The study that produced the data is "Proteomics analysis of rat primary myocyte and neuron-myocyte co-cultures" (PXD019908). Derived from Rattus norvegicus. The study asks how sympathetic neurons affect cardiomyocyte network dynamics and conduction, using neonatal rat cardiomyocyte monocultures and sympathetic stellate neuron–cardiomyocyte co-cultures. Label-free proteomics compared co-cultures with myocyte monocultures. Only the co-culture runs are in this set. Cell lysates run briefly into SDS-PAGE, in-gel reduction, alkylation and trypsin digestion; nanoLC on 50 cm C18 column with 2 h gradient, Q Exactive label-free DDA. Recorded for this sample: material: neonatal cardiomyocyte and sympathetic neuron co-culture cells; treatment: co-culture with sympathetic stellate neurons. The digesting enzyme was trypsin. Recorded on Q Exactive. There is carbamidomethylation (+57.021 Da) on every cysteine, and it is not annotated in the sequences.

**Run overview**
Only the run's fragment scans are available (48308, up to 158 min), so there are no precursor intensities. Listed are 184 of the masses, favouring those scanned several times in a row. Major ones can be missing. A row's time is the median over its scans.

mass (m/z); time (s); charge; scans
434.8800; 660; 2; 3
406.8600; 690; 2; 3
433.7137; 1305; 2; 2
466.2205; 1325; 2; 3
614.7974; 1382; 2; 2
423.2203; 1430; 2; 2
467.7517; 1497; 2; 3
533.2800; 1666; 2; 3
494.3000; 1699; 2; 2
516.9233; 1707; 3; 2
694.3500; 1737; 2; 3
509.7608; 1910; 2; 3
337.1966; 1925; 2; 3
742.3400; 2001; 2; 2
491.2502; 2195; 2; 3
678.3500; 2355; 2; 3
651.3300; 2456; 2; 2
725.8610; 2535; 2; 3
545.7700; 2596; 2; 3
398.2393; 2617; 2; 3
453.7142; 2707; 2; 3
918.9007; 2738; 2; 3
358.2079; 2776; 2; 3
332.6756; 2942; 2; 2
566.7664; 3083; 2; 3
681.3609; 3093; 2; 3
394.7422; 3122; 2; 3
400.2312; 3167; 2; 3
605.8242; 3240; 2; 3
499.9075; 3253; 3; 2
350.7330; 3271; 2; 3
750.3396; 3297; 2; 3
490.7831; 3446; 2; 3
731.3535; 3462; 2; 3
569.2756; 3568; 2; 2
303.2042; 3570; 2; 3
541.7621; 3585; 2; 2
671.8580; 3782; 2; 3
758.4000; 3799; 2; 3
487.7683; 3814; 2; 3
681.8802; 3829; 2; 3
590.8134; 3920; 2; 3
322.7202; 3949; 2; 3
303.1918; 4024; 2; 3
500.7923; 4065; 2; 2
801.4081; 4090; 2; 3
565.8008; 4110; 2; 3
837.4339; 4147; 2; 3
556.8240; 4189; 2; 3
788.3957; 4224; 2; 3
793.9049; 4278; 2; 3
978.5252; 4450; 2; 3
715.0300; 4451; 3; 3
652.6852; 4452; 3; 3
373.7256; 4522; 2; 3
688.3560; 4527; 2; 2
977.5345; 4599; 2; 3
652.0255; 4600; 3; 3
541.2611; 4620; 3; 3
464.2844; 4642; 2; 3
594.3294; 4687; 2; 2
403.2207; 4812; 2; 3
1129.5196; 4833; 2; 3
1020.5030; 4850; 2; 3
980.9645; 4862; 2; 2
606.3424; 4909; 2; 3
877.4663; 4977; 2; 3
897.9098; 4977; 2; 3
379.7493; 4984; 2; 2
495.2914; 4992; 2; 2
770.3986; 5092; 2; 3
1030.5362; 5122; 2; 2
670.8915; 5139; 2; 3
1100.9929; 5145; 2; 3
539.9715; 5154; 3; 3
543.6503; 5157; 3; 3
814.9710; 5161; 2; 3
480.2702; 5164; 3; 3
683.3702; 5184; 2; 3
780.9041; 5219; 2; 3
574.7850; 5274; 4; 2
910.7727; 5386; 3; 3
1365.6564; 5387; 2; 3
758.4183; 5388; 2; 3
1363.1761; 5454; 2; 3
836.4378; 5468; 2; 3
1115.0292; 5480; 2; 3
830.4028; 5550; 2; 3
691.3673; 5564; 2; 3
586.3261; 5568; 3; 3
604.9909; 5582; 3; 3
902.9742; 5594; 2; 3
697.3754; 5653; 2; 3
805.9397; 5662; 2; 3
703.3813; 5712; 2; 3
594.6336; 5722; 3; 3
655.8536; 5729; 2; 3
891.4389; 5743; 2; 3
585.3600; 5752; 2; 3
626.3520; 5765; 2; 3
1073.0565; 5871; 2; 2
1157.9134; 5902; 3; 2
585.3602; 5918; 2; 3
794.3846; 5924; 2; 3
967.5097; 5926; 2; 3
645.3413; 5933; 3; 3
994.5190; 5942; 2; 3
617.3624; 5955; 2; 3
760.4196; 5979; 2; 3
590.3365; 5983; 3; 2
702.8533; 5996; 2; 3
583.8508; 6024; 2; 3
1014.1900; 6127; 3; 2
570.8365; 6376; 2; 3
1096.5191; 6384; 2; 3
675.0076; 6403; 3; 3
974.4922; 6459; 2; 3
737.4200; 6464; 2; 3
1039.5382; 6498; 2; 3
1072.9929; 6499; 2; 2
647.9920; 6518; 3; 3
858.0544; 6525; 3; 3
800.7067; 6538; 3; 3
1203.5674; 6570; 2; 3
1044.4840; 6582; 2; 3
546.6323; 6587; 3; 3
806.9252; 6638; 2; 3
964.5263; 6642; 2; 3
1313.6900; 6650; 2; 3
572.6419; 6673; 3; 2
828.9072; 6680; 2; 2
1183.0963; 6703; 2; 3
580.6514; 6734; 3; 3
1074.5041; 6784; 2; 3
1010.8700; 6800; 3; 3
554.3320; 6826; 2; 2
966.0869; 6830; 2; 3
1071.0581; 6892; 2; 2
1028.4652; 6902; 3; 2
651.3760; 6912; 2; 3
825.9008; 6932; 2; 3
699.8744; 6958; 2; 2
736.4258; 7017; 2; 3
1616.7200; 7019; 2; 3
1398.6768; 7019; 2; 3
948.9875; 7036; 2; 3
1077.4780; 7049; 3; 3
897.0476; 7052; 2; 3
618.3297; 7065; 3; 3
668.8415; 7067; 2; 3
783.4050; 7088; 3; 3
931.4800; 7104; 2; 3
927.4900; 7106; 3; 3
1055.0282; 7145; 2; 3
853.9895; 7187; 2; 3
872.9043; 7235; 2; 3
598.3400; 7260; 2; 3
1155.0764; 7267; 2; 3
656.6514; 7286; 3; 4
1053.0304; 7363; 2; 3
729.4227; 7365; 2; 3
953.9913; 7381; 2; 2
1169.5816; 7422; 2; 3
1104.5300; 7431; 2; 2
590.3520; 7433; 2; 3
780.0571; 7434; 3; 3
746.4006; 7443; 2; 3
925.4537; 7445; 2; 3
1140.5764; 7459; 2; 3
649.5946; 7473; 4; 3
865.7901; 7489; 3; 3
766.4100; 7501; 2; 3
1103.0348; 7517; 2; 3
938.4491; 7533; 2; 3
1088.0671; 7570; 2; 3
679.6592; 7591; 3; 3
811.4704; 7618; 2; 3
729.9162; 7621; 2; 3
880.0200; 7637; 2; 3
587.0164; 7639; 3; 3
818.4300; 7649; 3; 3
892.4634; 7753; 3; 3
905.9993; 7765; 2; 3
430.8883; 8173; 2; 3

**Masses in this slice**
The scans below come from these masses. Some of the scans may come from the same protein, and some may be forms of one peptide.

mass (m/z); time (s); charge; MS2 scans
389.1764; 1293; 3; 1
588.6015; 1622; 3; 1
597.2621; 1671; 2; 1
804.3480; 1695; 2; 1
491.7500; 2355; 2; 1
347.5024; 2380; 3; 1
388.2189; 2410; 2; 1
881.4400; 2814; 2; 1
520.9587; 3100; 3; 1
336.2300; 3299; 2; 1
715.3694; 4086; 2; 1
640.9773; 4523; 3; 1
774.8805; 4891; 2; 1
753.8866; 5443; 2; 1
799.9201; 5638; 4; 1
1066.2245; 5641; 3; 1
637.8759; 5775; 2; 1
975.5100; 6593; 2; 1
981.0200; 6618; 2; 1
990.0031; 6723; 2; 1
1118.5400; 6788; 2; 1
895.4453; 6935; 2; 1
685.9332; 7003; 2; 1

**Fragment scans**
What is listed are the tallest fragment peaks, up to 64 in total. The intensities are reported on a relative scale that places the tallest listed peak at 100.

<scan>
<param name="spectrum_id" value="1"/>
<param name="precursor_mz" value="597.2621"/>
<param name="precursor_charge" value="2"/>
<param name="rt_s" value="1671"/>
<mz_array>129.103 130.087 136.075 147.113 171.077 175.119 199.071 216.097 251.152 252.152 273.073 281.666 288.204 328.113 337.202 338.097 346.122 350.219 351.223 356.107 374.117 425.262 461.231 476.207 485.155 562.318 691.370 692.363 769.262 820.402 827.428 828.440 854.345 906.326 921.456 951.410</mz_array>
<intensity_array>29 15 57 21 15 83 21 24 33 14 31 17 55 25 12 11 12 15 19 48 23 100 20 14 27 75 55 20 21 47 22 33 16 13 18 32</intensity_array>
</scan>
Assigned peaks: y1 175.119; int(HL) 251.152; b2 273.073; y4²⁺ 281.666; y2 288.204; a3 346.122; b3-H2O 356.107; b3 374.117; y3 425.262; y7²⁺ 461.231; b4-H2O 485.155; y4 562.318; y5 691.370; b6 769.262; y6 820.402; b7 906.326; y7 921.456
Rank 1: (+27.99)-EDTEEHHLR
Reliability: 0.90

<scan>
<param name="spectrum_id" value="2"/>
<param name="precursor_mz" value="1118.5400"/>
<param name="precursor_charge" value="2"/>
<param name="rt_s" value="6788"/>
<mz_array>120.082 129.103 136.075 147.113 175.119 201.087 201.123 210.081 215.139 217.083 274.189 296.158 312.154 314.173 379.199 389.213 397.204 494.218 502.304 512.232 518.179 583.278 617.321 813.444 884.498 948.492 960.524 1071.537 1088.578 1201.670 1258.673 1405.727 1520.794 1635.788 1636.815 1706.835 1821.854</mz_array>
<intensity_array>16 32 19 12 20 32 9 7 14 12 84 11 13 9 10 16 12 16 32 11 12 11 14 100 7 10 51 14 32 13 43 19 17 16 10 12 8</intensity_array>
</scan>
Assigned peaks: immonium F 120.082; y1 175.119; b2 201.087; int(LT) 215.139; int(TD) 217.083; y2 274.189; b3-H2O 296.158; int(PVD) 312.154; b3 314.173; y3 389.213; b4-H2O 397.204; y4 502.304; b5-H2O 512.232; b6-H2O 583.278; y5 617.321; y7 813.444; y8 960.524; y9-NH3 1071.537; y9 1088.578; y10 1201.670; y11 1258.673; y12 1405.727; y13 1520.794; y14 1635.788; y15 1706.835; y16 1821.854
Rank 1: EALTDADDFGLQFPVDLDVR
Reliability: 0.99

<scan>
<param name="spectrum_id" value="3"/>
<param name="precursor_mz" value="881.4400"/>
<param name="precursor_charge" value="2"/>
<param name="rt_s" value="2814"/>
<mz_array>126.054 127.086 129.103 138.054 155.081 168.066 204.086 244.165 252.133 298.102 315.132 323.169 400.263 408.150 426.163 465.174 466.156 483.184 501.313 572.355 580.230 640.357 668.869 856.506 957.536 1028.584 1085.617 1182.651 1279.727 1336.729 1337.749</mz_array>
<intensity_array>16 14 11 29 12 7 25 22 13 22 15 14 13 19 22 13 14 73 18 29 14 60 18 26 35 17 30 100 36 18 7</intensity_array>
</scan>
Assigned peaks: int(GP-CO) 127.086; y1-H2O 129.103; int(GP) 155.081; y2 244.165; int(GPP) 252.133; b3 298.102; int(PPGA) 323.169; y3 400.263; b4-H2O 408.150; b4 426.163; b5-H2O 465.174; b5-NH3 466.156; b5 483.184; y4 501.313; y5 572.355; b6 580.230; y13²⁺ 640.357; y14²⁺ 668.869; y8 856.506; y9 957.536; y10 1028.584; y11 1085.617; y12 1182.651; y13 1279.727; y14 1336.729
Rank 1: (-17.03)-QGEQGPPGATGNIATRPK
Reliability: 0.90

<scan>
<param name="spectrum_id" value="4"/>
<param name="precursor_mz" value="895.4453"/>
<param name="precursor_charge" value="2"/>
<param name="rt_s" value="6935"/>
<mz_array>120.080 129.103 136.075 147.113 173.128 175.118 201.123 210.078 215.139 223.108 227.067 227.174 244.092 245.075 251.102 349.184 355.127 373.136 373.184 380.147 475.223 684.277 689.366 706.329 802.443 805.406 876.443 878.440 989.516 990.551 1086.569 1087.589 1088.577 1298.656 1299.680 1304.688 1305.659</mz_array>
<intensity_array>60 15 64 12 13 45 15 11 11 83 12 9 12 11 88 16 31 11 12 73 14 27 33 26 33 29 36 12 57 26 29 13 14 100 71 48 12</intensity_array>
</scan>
Assigned peaks: y1 175.118; b2-H2O 227.067; b2 245.075; y3 349.184; b3-H2O 355.127; b3 373.136; b6-H2O 684.277; y6 706.329; y7 805.406; y8 876.443; y9 989.516; y10 1088.577; y12 1304.688
Rank 1: EDQLDTVLAVLEDSSR
Reliability: 0.99

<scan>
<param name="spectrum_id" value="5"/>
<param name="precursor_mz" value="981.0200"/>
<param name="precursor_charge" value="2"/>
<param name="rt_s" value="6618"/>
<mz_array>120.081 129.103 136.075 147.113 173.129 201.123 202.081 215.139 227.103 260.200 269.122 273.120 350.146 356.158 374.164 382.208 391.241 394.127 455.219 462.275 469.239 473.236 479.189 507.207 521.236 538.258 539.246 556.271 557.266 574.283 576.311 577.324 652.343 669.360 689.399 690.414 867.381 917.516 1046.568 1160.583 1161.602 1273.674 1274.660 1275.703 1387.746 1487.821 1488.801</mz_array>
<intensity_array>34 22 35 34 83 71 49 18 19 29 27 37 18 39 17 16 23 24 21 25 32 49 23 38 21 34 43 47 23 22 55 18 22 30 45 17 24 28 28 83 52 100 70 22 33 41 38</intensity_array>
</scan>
Assigned peaks: y1-H2O 129.103; y1 147.113; a2 173.129; b2 201.123; int(SN) 202.081; int(TI) 215.139; y2 260.200; int(SNA) 273.120; y3 391.241; b5-H2O 455.219; y4 462.275; b5 473.236; b6-H2O 556.271; b6-NH3 557.266; b6 574.283; y5 576.311; b7-H2O 669.360; y6 689.399; y8 917.516; y9 1046.568; y10 1161.602; y11 1274.660; y12 1387.746; y13 1488.801
Rank 1: SLSNATIIN(+0.98)EEVLNAMLK
Reliability: 0.85
Alternatives: SLSNATIINEEVLNAMLK via the M+1 peak - 0.10
The 1 Da shift has two readings: isotope or deamidation.

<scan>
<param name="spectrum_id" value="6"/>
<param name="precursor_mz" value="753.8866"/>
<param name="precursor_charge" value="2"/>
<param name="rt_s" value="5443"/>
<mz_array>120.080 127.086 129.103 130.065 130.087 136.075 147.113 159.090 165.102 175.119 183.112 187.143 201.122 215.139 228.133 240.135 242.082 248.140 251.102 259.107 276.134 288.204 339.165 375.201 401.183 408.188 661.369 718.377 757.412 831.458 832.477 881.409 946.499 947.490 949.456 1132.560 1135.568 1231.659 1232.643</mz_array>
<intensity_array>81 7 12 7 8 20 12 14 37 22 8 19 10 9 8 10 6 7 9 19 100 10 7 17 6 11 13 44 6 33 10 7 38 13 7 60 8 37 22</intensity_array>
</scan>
Assigned peaks: -
Rank 1: not identified

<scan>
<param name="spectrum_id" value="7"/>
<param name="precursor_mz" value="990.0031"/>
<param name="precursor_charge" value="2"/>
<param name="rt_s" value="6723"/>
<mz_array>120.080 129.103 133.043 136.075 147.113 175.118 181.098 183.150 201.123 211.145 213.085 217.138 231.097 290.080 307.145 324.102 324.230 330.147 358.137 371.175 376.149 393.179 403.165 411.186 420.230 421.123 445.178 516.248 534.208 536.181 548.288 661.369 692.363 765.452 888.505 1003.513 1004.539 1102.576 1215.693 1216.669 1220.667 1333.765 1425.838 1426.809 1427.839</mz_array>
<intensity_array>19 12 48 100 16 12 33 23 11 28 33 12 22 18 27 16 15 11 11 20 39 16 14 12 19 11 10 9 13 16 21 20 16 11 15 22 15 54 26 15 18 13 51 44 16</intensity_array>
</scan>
Assigned peaks: y1-H2O 129.103; immonium C(cam) 133.043; immonium Y 136.075; y1 147.113; int(PL-CO) 183.150; int(PL) 211.145; b2-H2O 213.085; b2 231.097; y2 307.145; int(YC) 324.102; int(PLI) 324.230; int(CPL) 371.175; b3-H2O 376.149; y3 420.230; b4-H2O 536.181; y4 548.288; y5 661.369; y7 888.505; y8 1003.513; y9 1102.576; y10 1215.693; y12 1425.838
Rank 1: ETYCPLIVDNLLQLCK
Reliability: 0.99

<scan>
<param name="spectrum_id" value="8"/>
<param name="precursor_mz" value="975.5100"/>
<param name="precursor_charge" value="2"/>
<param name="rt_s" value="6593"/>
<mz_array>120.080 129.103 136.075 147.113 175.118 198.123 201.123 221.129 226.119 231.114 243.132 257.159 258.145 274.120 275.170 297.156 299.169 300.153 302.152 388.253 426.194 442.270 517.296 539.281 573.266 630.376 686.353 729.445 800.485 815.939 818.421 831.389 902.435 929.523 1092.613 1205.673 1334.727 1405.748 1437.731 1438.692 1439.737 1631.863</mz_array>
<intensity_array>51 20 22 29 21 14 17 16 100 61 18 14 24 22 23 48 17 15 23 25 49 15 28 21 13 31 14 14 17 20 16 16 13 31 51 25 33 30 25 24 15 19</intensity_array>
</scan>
Assigned peaks: immonium F 120.080; y1-H2O 129.103; immonium Y 136.075; y1 147.113; int(PQ-CO) 198.123; a2 221.129; int(PQ) 226.119; b2-H2O 231.114; int(EL) 243.132; y2-H2O 257.159; y2-NH3 258.145; y2 275.170; int(APQ) 297.156; int(EAV) 300.153; b3-H2O 302.152; y3 388.253; int(PQAE) 426.194; y4 517.296; int(PQAEL) 539.281; y5 630.376; y6 729.445; y7 800.485; y14²⁺ 815.939; y8 929.523; y9 1092.613; y10 1205.673; y11 1334.727; y12 1405.748
Rank 1: FTAPQAELYEAVLEIQK
Reliability: 0.99

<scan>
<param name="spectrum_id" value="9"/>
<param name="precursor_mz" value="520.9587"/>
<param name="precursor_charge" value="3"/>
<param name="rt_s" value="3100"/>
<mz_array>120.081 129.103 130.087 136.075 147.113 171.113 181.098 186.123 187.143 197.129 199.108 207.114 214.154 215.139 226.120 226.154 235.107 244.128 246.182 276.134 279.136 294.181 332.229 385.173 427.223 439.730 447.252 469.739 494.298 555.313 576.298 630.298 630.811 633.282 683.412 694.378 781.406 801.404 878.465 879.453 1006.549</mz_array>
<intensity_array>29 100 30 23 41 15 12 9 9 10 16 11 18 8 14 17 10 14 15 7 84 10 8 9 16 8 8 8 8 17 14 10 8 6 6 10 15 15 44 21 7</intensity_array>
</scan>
Assigned peaks: immonium F 120.081; y1-H2O 129.103; y1-NH3 130.087; y1 147.113; y3²⁺ 197.129; b2 226.154; y2 246.182; int(PSAE) 385.173; y8²⁺ 439.730; y4 494.298; b5 555.313; b11-NH3²⁺ 576.298; b6 683.412; y6 694.378; y7 781.406; y8 878.465; y9 1006.549
Rank 1: KPTLDKPSAETFVK
Reliability: 0.99

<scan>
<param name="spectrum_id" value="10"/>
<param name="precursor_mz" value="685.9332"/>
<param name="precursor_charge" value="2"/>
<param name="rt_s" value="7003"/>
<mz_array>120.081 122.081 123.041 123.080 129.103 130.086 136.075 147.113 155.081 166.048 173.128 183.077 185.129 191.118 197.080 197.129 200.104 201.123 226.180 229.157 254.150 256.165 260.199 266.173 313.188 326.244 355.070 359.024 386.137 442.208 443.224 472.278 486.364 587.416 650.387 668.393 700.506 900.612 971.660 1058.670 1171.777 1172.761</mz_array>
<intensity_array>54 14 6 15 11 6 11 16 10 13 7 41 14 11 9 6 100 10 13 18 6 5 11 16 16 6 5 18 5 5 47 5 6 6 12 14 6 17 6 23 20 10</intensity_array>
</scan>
Assigned peaks: y1-H2O 129.103; y1-NH3 130.086; y1 147.113; int(LS-CO) 173.128; b2-NH3 183.077; b2 200.104; int(LS) 201.123; y2 260.199; b3 313.188; y4 486.364; y5 587.416; y6 700.506; y8 900.612; y9 971.660; y10 1058.670; y11 1171.777
Rank 1: AQLSATVLTLLIK
Reliability: 0.99

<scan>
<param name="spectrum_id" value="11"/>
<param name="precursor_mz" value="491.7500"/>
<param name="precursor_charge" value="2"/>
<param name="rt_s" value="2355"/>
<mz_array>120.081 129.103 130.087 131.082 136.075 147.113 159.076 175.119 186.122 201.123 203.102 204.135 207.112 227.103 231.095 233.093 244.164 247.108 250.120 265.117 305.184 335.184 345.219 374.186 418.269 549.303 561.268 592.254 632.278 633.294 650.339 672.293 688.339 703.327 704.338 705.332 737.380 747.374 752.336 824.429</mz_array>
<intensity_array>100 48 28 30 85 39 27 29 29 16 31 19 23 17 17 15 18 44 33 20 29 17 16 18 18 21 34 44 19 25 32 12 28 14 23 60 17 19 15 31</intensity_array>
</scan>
Assigned peaks: y1-H2O 129.103; y1-NH3 130.087; a2 131.082; y1 147.113; b2 159.076; y2-NH3 201.123; y3 305.184; y4 418.269; y5 549.303; y7 737.380; y8 824.429
Rank 1: GTSSTMLSAK
Reliability: 0.90

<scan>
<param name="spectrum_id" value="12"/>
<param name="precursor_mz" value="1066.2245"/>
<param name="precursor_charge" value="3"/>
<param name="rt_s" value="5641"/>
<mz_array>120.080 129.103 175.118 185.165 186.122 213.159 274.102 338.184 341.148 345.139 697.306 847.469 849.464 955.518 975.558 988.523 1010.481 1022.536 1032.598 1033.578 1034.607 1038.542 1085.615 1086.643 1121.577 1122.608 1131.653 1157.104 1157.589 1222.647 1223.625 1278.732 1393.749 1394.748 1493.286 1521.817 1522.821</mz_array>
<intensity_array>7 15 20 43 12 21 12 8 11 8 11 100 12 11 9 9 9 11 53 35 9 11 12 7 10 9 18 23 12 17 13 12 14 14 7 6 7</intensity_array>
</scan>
Assigned peaks: immonium F 120.080; y1 175.118; a2 185.165; int(GK) 186.122; b2 213.159; int(SGE) 274.102; int(TVH) 338.184; int(PEN) 341.148; int(SGEA) 345.139; y7 847.469; y8 975.558; b10 1022.536; y9 1032.598; y18²⁺ 1038.542; b11 1121.577; y10 1131.653; b12 1222.647; y11 1278.732; y12 1393.749; y12 isotope 1394.748; y13 1521.817; y13 isotope 1522.821
Rank 1: IVSGEAQTVHVTPENLQDFVGKPVFTVER
Reliability: 0.90

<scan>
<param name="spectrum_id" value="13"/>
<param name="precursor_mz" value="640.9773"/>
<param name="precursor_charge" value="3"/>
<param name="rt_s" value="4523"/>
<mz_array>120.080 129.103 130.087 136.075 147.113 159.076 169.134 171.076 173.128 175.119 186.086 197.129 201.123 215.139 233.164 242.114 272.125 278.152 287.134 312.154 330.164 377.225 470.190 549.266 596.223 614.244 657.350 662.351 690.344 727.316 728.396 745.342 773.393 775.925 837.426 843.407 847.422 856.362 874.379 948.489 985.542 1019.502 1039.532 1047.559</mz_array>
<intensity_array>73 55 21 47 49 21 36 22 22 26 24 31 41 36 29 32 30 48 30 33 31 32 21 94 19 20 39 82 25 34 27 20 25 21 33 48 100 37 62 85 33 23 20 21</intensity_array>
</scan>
Assigned peaks: y1-H2O 129.103; y1-NH3 130.087; y1 147.113; int(TG) 159.076; int(SL-CO) 173.128; int(GQ) 186.086; int(SL) 201.123; int(GDV) 272.125; y2 278.152; int(TGQ) 287.134; int(SLE-H2O) 312.154; int(SLE) 330.164; y3 377.225; b4-H2O 470.190; y5 549.266; b6-H2O 614.244; y6 662.351; b7-H2O 727.316; b7 745.342; y7-NH3 773.393; y8 847.422; b8-H2O 856.362; b8 874.379; y9 948.489; y10 1047.559
Rank 1: EDKDGSLEVTGQLGDVMK
Reliability: 0.99

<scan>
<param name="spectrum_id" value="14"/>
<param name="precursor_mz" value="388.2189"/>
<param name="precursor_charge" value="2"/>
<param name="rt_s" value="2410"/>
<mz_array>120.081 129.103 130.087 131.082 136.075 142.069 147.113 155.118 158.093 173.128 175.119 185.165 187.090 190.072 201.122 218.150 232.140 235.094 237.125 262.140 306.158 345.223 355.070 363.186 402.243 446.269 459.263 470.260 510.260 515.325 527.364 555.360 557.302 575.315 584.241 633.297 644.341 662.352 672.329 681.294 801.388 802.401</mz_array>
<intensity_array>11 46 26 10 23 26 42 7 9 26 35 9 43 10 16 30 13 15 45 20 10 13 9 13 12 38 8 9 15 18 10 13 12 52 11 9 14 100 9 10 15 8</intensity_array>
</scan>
Assigned peaks: y1-NH3 158.093; a2 173.128; y1 175.119; b2 201.122; y2 232.140; y3 345.223; y4 446.269; y5-H2O 557.302; y5 575.315; y6-H2O 644.341; y6 662.352
Rank 1: LSETLGR
Reliability: 0.99

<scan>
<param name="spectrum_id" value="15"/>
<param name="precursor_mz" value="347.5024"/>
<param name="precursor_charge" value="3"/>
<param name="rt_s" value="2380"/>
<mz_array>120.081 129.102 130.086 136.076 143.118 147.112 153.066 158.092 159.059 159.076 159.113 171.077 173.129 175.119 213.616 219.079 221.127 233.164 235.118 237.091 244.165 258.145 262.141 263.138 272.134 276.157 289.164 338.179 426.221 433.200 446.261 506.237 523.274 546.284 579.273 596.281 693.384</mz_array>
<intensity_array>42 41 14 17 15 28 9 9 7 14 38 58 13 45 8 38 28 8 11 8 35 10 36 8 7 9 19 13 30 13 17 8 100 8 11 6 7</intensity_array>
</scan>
Assigned peaks: y1-NH3 158.092; y1 175.119; y3²⁺ 213.616; a2 219.079; y4²⁺ 262.141; y2-NH3 272.134; y2 289.164; y3 426.221; y4 523.274; y6 693.384
Rank 1: DMTGLPHNR
Reliability: 0.99

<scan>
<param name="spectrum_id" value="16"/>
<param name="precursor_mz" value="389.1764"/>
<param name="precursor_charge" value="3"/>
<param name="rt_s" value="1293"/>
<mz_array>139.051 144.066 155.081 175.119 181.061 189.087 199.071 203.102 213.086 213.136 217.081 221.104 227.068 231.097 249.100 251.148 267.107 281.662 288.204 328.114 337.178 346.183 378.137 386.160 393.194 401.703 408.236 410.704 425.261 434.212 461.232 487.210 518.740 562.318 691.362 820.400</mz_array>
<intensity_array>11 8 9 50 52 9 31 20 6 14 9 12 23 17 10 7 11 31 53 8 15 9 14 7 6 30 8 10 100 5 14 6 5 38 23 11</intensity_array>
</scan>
Against scan 1, the neutral mass is about 28.00 Da lighter. The peaks in common include that scan's y1, y2, y3, y4, y4²⁺, y5, y6 and y7²⁺.
Assigned peaks: y1 175.119; int(TE-CO) 203.102; int(TE-H2O) 213.086; y3²⁺ 213.136; a2 217.081; b2-H2O 227.068; int(TE) 231.097; int(HL) 251.148; int(EH) 267.107; y4²⁺ 281.662; y2 288.204; b3-H2O 328.114; y5-H2O²⁺ 337.178; y5²⁺ 346.183; y6-H2O²⁺ 401.703; y3-NH3 408.236; y6²⁺ 410.704; y3 425.261; y7²⁺ 461.232; b8-H2O²⁺ 487.210; y8²⁺ 518.740; y4 562.318; y5 691.362; y6 820.400
Rank 1: EDTEEHHLR
Reliability: 0.90

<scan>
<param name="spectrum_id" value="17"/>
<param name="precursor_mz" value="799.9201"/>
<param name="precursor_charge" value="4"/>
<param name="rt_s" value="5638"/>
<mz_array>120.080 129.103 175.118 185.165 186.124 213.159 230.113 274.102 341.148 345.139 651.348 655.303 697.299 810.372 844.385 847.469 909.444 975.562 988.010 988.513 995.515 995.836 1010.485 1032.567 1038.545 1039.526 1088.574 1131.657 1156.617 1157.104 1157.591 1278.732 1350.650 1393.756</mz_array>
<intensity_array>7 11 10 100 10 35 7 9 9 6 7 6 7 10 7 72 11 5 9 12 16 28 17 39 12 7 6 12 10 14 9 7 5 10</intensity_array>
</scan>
The same neutral mass as scan 12, in a different charge state and at about the same time. Shared peaks include scan 12's b2, y1, y7, y8, y10, y11, y12 and y18²⁺.
Assigned peaks: immonium F 120.080; y1 175.118; a2 185.165; int(GK) 186.124; b2 213.159; int(QT) 230.113; int(SGE) 274.102; int(PEN) 341.148; int(SGEA) 345.139; y5 651.348; y7 847.469; y8 975.562; y17²⁺ 988.010; y17²⁺ isotope 988.513; y27³⁺ 995.515; y9 1032.567; y18²⁺ 1038.545; y10 1131.657; y20²⁺ 1156.617; y11 1278.732; y12 1393.756
Rank 1: IVSGEAQTVHVTPENLQDFVGKPVFTVER
Reliability: 0.90

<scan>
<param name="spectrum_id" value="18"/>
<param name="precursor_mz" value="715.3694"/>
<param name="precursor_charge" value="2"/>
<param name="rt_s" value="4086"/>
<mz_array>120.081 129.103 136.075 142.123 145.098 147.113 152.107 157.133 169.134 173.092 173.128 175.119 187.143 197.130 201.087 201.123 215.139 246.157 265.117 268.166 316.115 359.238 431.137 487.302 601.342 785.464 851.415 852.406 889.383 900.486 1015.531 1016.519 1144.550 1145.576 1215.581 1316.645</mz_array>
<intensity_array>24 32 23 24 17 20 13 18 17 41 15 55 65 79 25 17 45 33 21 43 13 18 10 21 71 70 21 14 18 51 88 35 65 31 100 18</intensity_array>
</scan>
Assigned peaks: int(TA-CO) 145.098; int(TA) 173.092; y1 175.119; a2 187.143; b2-H2O 197.130; int(AE) 201.087; b2 215.139; y2 246.157; b3-H2O 268.166; int(AED) 316.115; y3 359.238; y4 487.302; y5 601.342; y7 785.464; y8 900.486; y9 1015.531; y10 1144.550; y11 1215.581; y12 1316.645
Rank 1: LTAEDDALNQIAR
Reliability: 0.99

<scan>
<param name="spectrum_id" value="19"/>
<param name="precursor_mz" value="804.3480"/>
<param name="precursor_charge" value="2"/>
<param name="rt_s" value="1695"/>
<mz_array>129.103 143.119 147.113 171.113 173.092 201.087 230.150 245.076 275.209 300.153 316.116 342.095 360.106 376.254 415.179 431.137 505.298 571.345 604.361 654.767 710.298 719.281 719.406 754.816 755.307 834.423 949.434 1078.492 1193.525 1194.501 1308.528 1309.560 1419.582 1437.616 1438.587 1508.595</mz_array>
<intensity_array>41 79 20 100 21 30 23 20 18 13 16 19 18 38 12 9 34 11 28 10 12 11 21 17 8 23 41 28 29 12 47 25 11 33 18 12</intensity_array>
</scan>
Assigned peaks: y1-H2O 129.103; a2 143.119; y1 147.113; b2 171.113; int(AE-CO) 173.092; int(AE) 201.087; int(TK) 230.150; int(ED) 245.076; y2 275.209; b3 300.153; int(AED) 316.116; int(EDD-H2O) 342.095; int(EDD) 360.106; y3 376.254; b4 415.179; int(AEDD) 431.137; y4 505.298; y5 604.361; y11²⁺ 654.767; y12-H2O²⁺ 710.298; y6 719.406; y13²⁺ 754.816; y7 834.423; y8 949.434; y9 1078.492; y10 1193.525; y11 1308.528; y12-H2O 1419.582; y13 1508.595
Rank 1: VAEDDEDDDVETKK
Reliability: 0.99

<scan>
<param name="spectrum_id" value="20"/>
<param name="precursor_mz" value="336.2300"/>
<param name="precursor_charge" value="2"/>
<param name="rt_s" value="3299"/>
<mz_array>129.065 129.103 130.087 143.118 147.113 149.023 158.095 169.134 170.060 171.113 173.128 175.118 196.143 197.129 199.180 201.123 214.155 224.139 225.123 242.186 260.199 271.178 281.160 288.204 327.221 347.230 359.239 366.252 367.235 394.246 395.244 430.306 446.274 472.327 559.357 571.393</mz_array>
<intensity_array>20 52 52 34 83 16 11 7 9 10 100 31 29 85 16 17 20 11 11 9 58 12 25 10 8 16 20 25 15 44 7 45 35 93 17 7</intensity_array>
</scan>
Assigned peaks: -
Rank 1: no reliable match

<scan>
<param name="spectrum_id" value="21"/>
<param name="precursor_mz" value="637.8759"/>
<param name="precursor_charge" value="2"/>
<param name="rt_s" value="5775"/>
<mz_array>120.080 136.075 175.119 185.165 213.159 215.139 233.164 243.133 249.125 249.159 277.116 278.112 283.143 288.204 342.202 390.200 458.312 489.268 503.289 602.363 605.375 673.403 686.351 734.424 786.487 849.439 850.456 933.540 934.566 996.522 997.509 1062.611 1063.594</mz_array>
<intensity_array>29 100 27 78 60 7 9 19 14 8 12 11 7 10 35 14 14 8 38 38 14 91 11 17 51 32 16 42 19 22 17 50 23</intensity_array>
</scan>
Assigned peaks: immonium F 120.080; y1 175.119; a2 185.165; b2 213.159; int(LE-CO) 215.139; int(LE) 243.133; int(EF-CO) 249.125; int(EF) 277.116; y2 288.204; b3 342.202; int(LEF) 390.200; b4 489.268; y4 503.289; b5 602.363; b6 673.403; y7 786.487; y8 933.540; y9 1062.611
Rank 1: VLEFIAVSQLR
Reliability: 0.99
Apparently also in the isolation window: GGYFDEFGIIR (2+, m/z 637.31): b3 278.112; y4 458.312; y5 605.375; y6 734.424

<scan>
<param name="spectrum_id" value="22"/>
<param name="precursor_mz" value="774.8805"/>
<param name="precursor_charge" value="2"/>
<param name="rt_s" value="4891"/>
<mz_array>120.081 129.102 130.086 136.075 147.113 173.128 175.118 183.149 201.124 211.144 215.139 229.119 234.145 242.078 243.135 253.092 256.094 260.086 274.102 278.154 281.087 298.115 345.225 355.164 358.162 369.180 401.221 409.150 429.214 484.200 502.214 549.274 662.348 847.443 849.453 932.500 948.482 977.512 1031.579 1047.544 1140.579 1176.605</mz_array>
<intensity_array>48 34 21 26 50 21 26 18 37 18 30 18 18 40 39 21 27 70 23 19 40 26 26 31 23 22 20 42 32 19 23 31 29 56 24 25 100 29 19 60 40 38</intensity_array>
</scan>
Against scan 13, this peptide measures about 372.16 Da lighter. Shared peaks include that scan's y1, y2, y5, y6, y9 and y10. Moved by the same mass: scan 13's b8 to 502.214 (b5 here).
Assigned peaks: y1-H2O 129.102; y1-NH3 130.086; y1 147.113; int(SL-CO) 173.128; int(SL) 201.124; int(LE-CO) 215.139; int(EV) 229.119; b3-H2O 242.078; int(LE) 243.135; b3 260.086; y2 278.154; b4-H2O 355.164; b5-H2O 484.200; b5 502.214; y5 549.274; y6 662.348; y8 847.443; y9 948.482; y10 1047.544; y11 1176.605
Rank 1: DGSLEVTGQLGDVMK
Reliability: 0.99

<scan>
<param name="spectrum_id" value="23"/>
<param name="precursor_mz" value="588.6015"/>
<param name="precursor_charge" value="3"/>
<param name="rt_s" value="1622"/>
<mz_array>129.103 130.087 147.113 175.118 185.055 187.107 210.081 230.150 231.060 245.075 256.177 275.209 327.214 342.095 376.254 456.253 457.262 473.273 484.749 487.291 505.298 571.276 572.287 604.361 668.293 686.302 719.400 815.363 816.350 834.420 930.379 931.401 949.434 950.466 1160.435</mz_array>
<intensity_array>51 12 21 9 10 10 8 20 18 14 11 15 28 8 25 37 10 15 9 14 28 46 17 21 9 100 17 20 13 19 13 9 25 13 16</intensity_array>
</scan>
Compared with scan 19, this peptide measures about 156.10 Da heavier. Recurring here: that scan's y1, y2, y3, y4, y5, y6, y7 and y8. Moved by the same mass: that scan's b2 to 327.214 (b3 here), b3 to 456.253 (b4 here), b4 to 571.276 (b5 here).
Assigned peaks: y1-H2O 129.103; y1-NH3 130.087; y1 147.113; int(TK) 230.150; int(DD) 231.060; int(ED) 245.075; b2 256.177; y2 275.209; b3 327.214; y3 376.254; b4 456.253; y4-H2O 487.291; y4 505.298; b5 571.276; y5 604.361; b6-H2O 668.293; b6 686.302; y6 719.400; b7 815.363; y7 834.420; b8 930.379; y8 949.434; b10 1160.435
Rank 1: RVAEDDEDDDVETKK
Reliability: 0.99

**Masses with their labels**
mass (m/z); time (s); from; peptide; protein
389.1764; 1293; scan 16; EDTEEHHLR; Hnrnpa2b1 (or a close relative)
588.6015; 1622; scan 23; RVAEDDEDDDVETKK; Ptma
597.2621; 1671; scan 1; (+27.99)-EDTEEHHLR; Hnrnpa2b1 (or a close relative)
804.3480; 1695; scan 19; VAEDDEDDDVETKK; Ptma
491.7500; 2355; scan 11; GTSSTMLSAK; Mrpl37
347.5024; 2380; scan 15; DMTGLPHNR; Agfg1
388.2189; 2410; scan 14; LSETLGR; Lims1
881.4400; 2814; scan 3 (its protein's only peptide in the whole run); (-17.03)-QGEQGPPGATGNIATRPK; Mlip (rests on one peptide)
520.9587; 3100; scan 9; KPTLDKPSAETFVK; Hsd17b12
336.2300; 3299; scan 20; no label; -
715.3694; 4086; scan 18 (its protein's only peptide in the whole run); LTAEDDALNQIAR; Lrrfip1 (rests on one peptide)
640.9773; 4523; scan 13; EDKDGSLEVTGQLGDVMK; Lonp1
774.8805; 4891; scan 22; DGSLEVTGQLGDVMK; Lonp1
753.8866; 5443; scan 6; no label; -
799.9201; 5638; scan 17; IVSGEAQTVHVTPENLQDFVGKPVFTVER; Lonp1
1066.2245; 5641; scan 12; IVSGEAQTVHVTPENLQDFVGKPVFTVER; Lonp1
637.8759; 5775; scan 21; VLEFIAVSQLR; Lonp1
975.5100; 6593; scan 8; FTAPQAELYEAVLEIQK; Xpnpep3
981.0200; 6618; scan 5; SLSNATIIN(+0.98)EEVLNAMLK; Srp54
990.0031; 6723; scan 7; ETYCPLIVDNLLQLCK; Mrpl37
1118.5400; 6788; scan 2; EALTDADDFGLQFPVDLDVR; Plscr3
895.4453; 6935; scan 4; EDQLDTVLAVLEDSSR; Ints4
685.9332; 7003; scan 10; AQLSATVLTLLIK; Lonp1

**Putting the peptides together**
- Scans 7 and 11: 2 peptides of Large ribosomal subunit protein mL37 (Mrpl37, Q6AXT0). These scans cover residues 174-189 and 224-233 of its 423 residues.
- Scans 10, 12, 13, 17, 21 and 22: 5 peptides of Lon protease homolog, mitochondrial (Lonp1, Q924S5). These scans cover residues 491-501, 679-691, 717-745 and 784-801 of its 950 residues.
- Scans 19 and 23: 2 peptides of Prothymosin alpha (Ptma, P06302). These scans cover residues 90-104 of its 112 residues.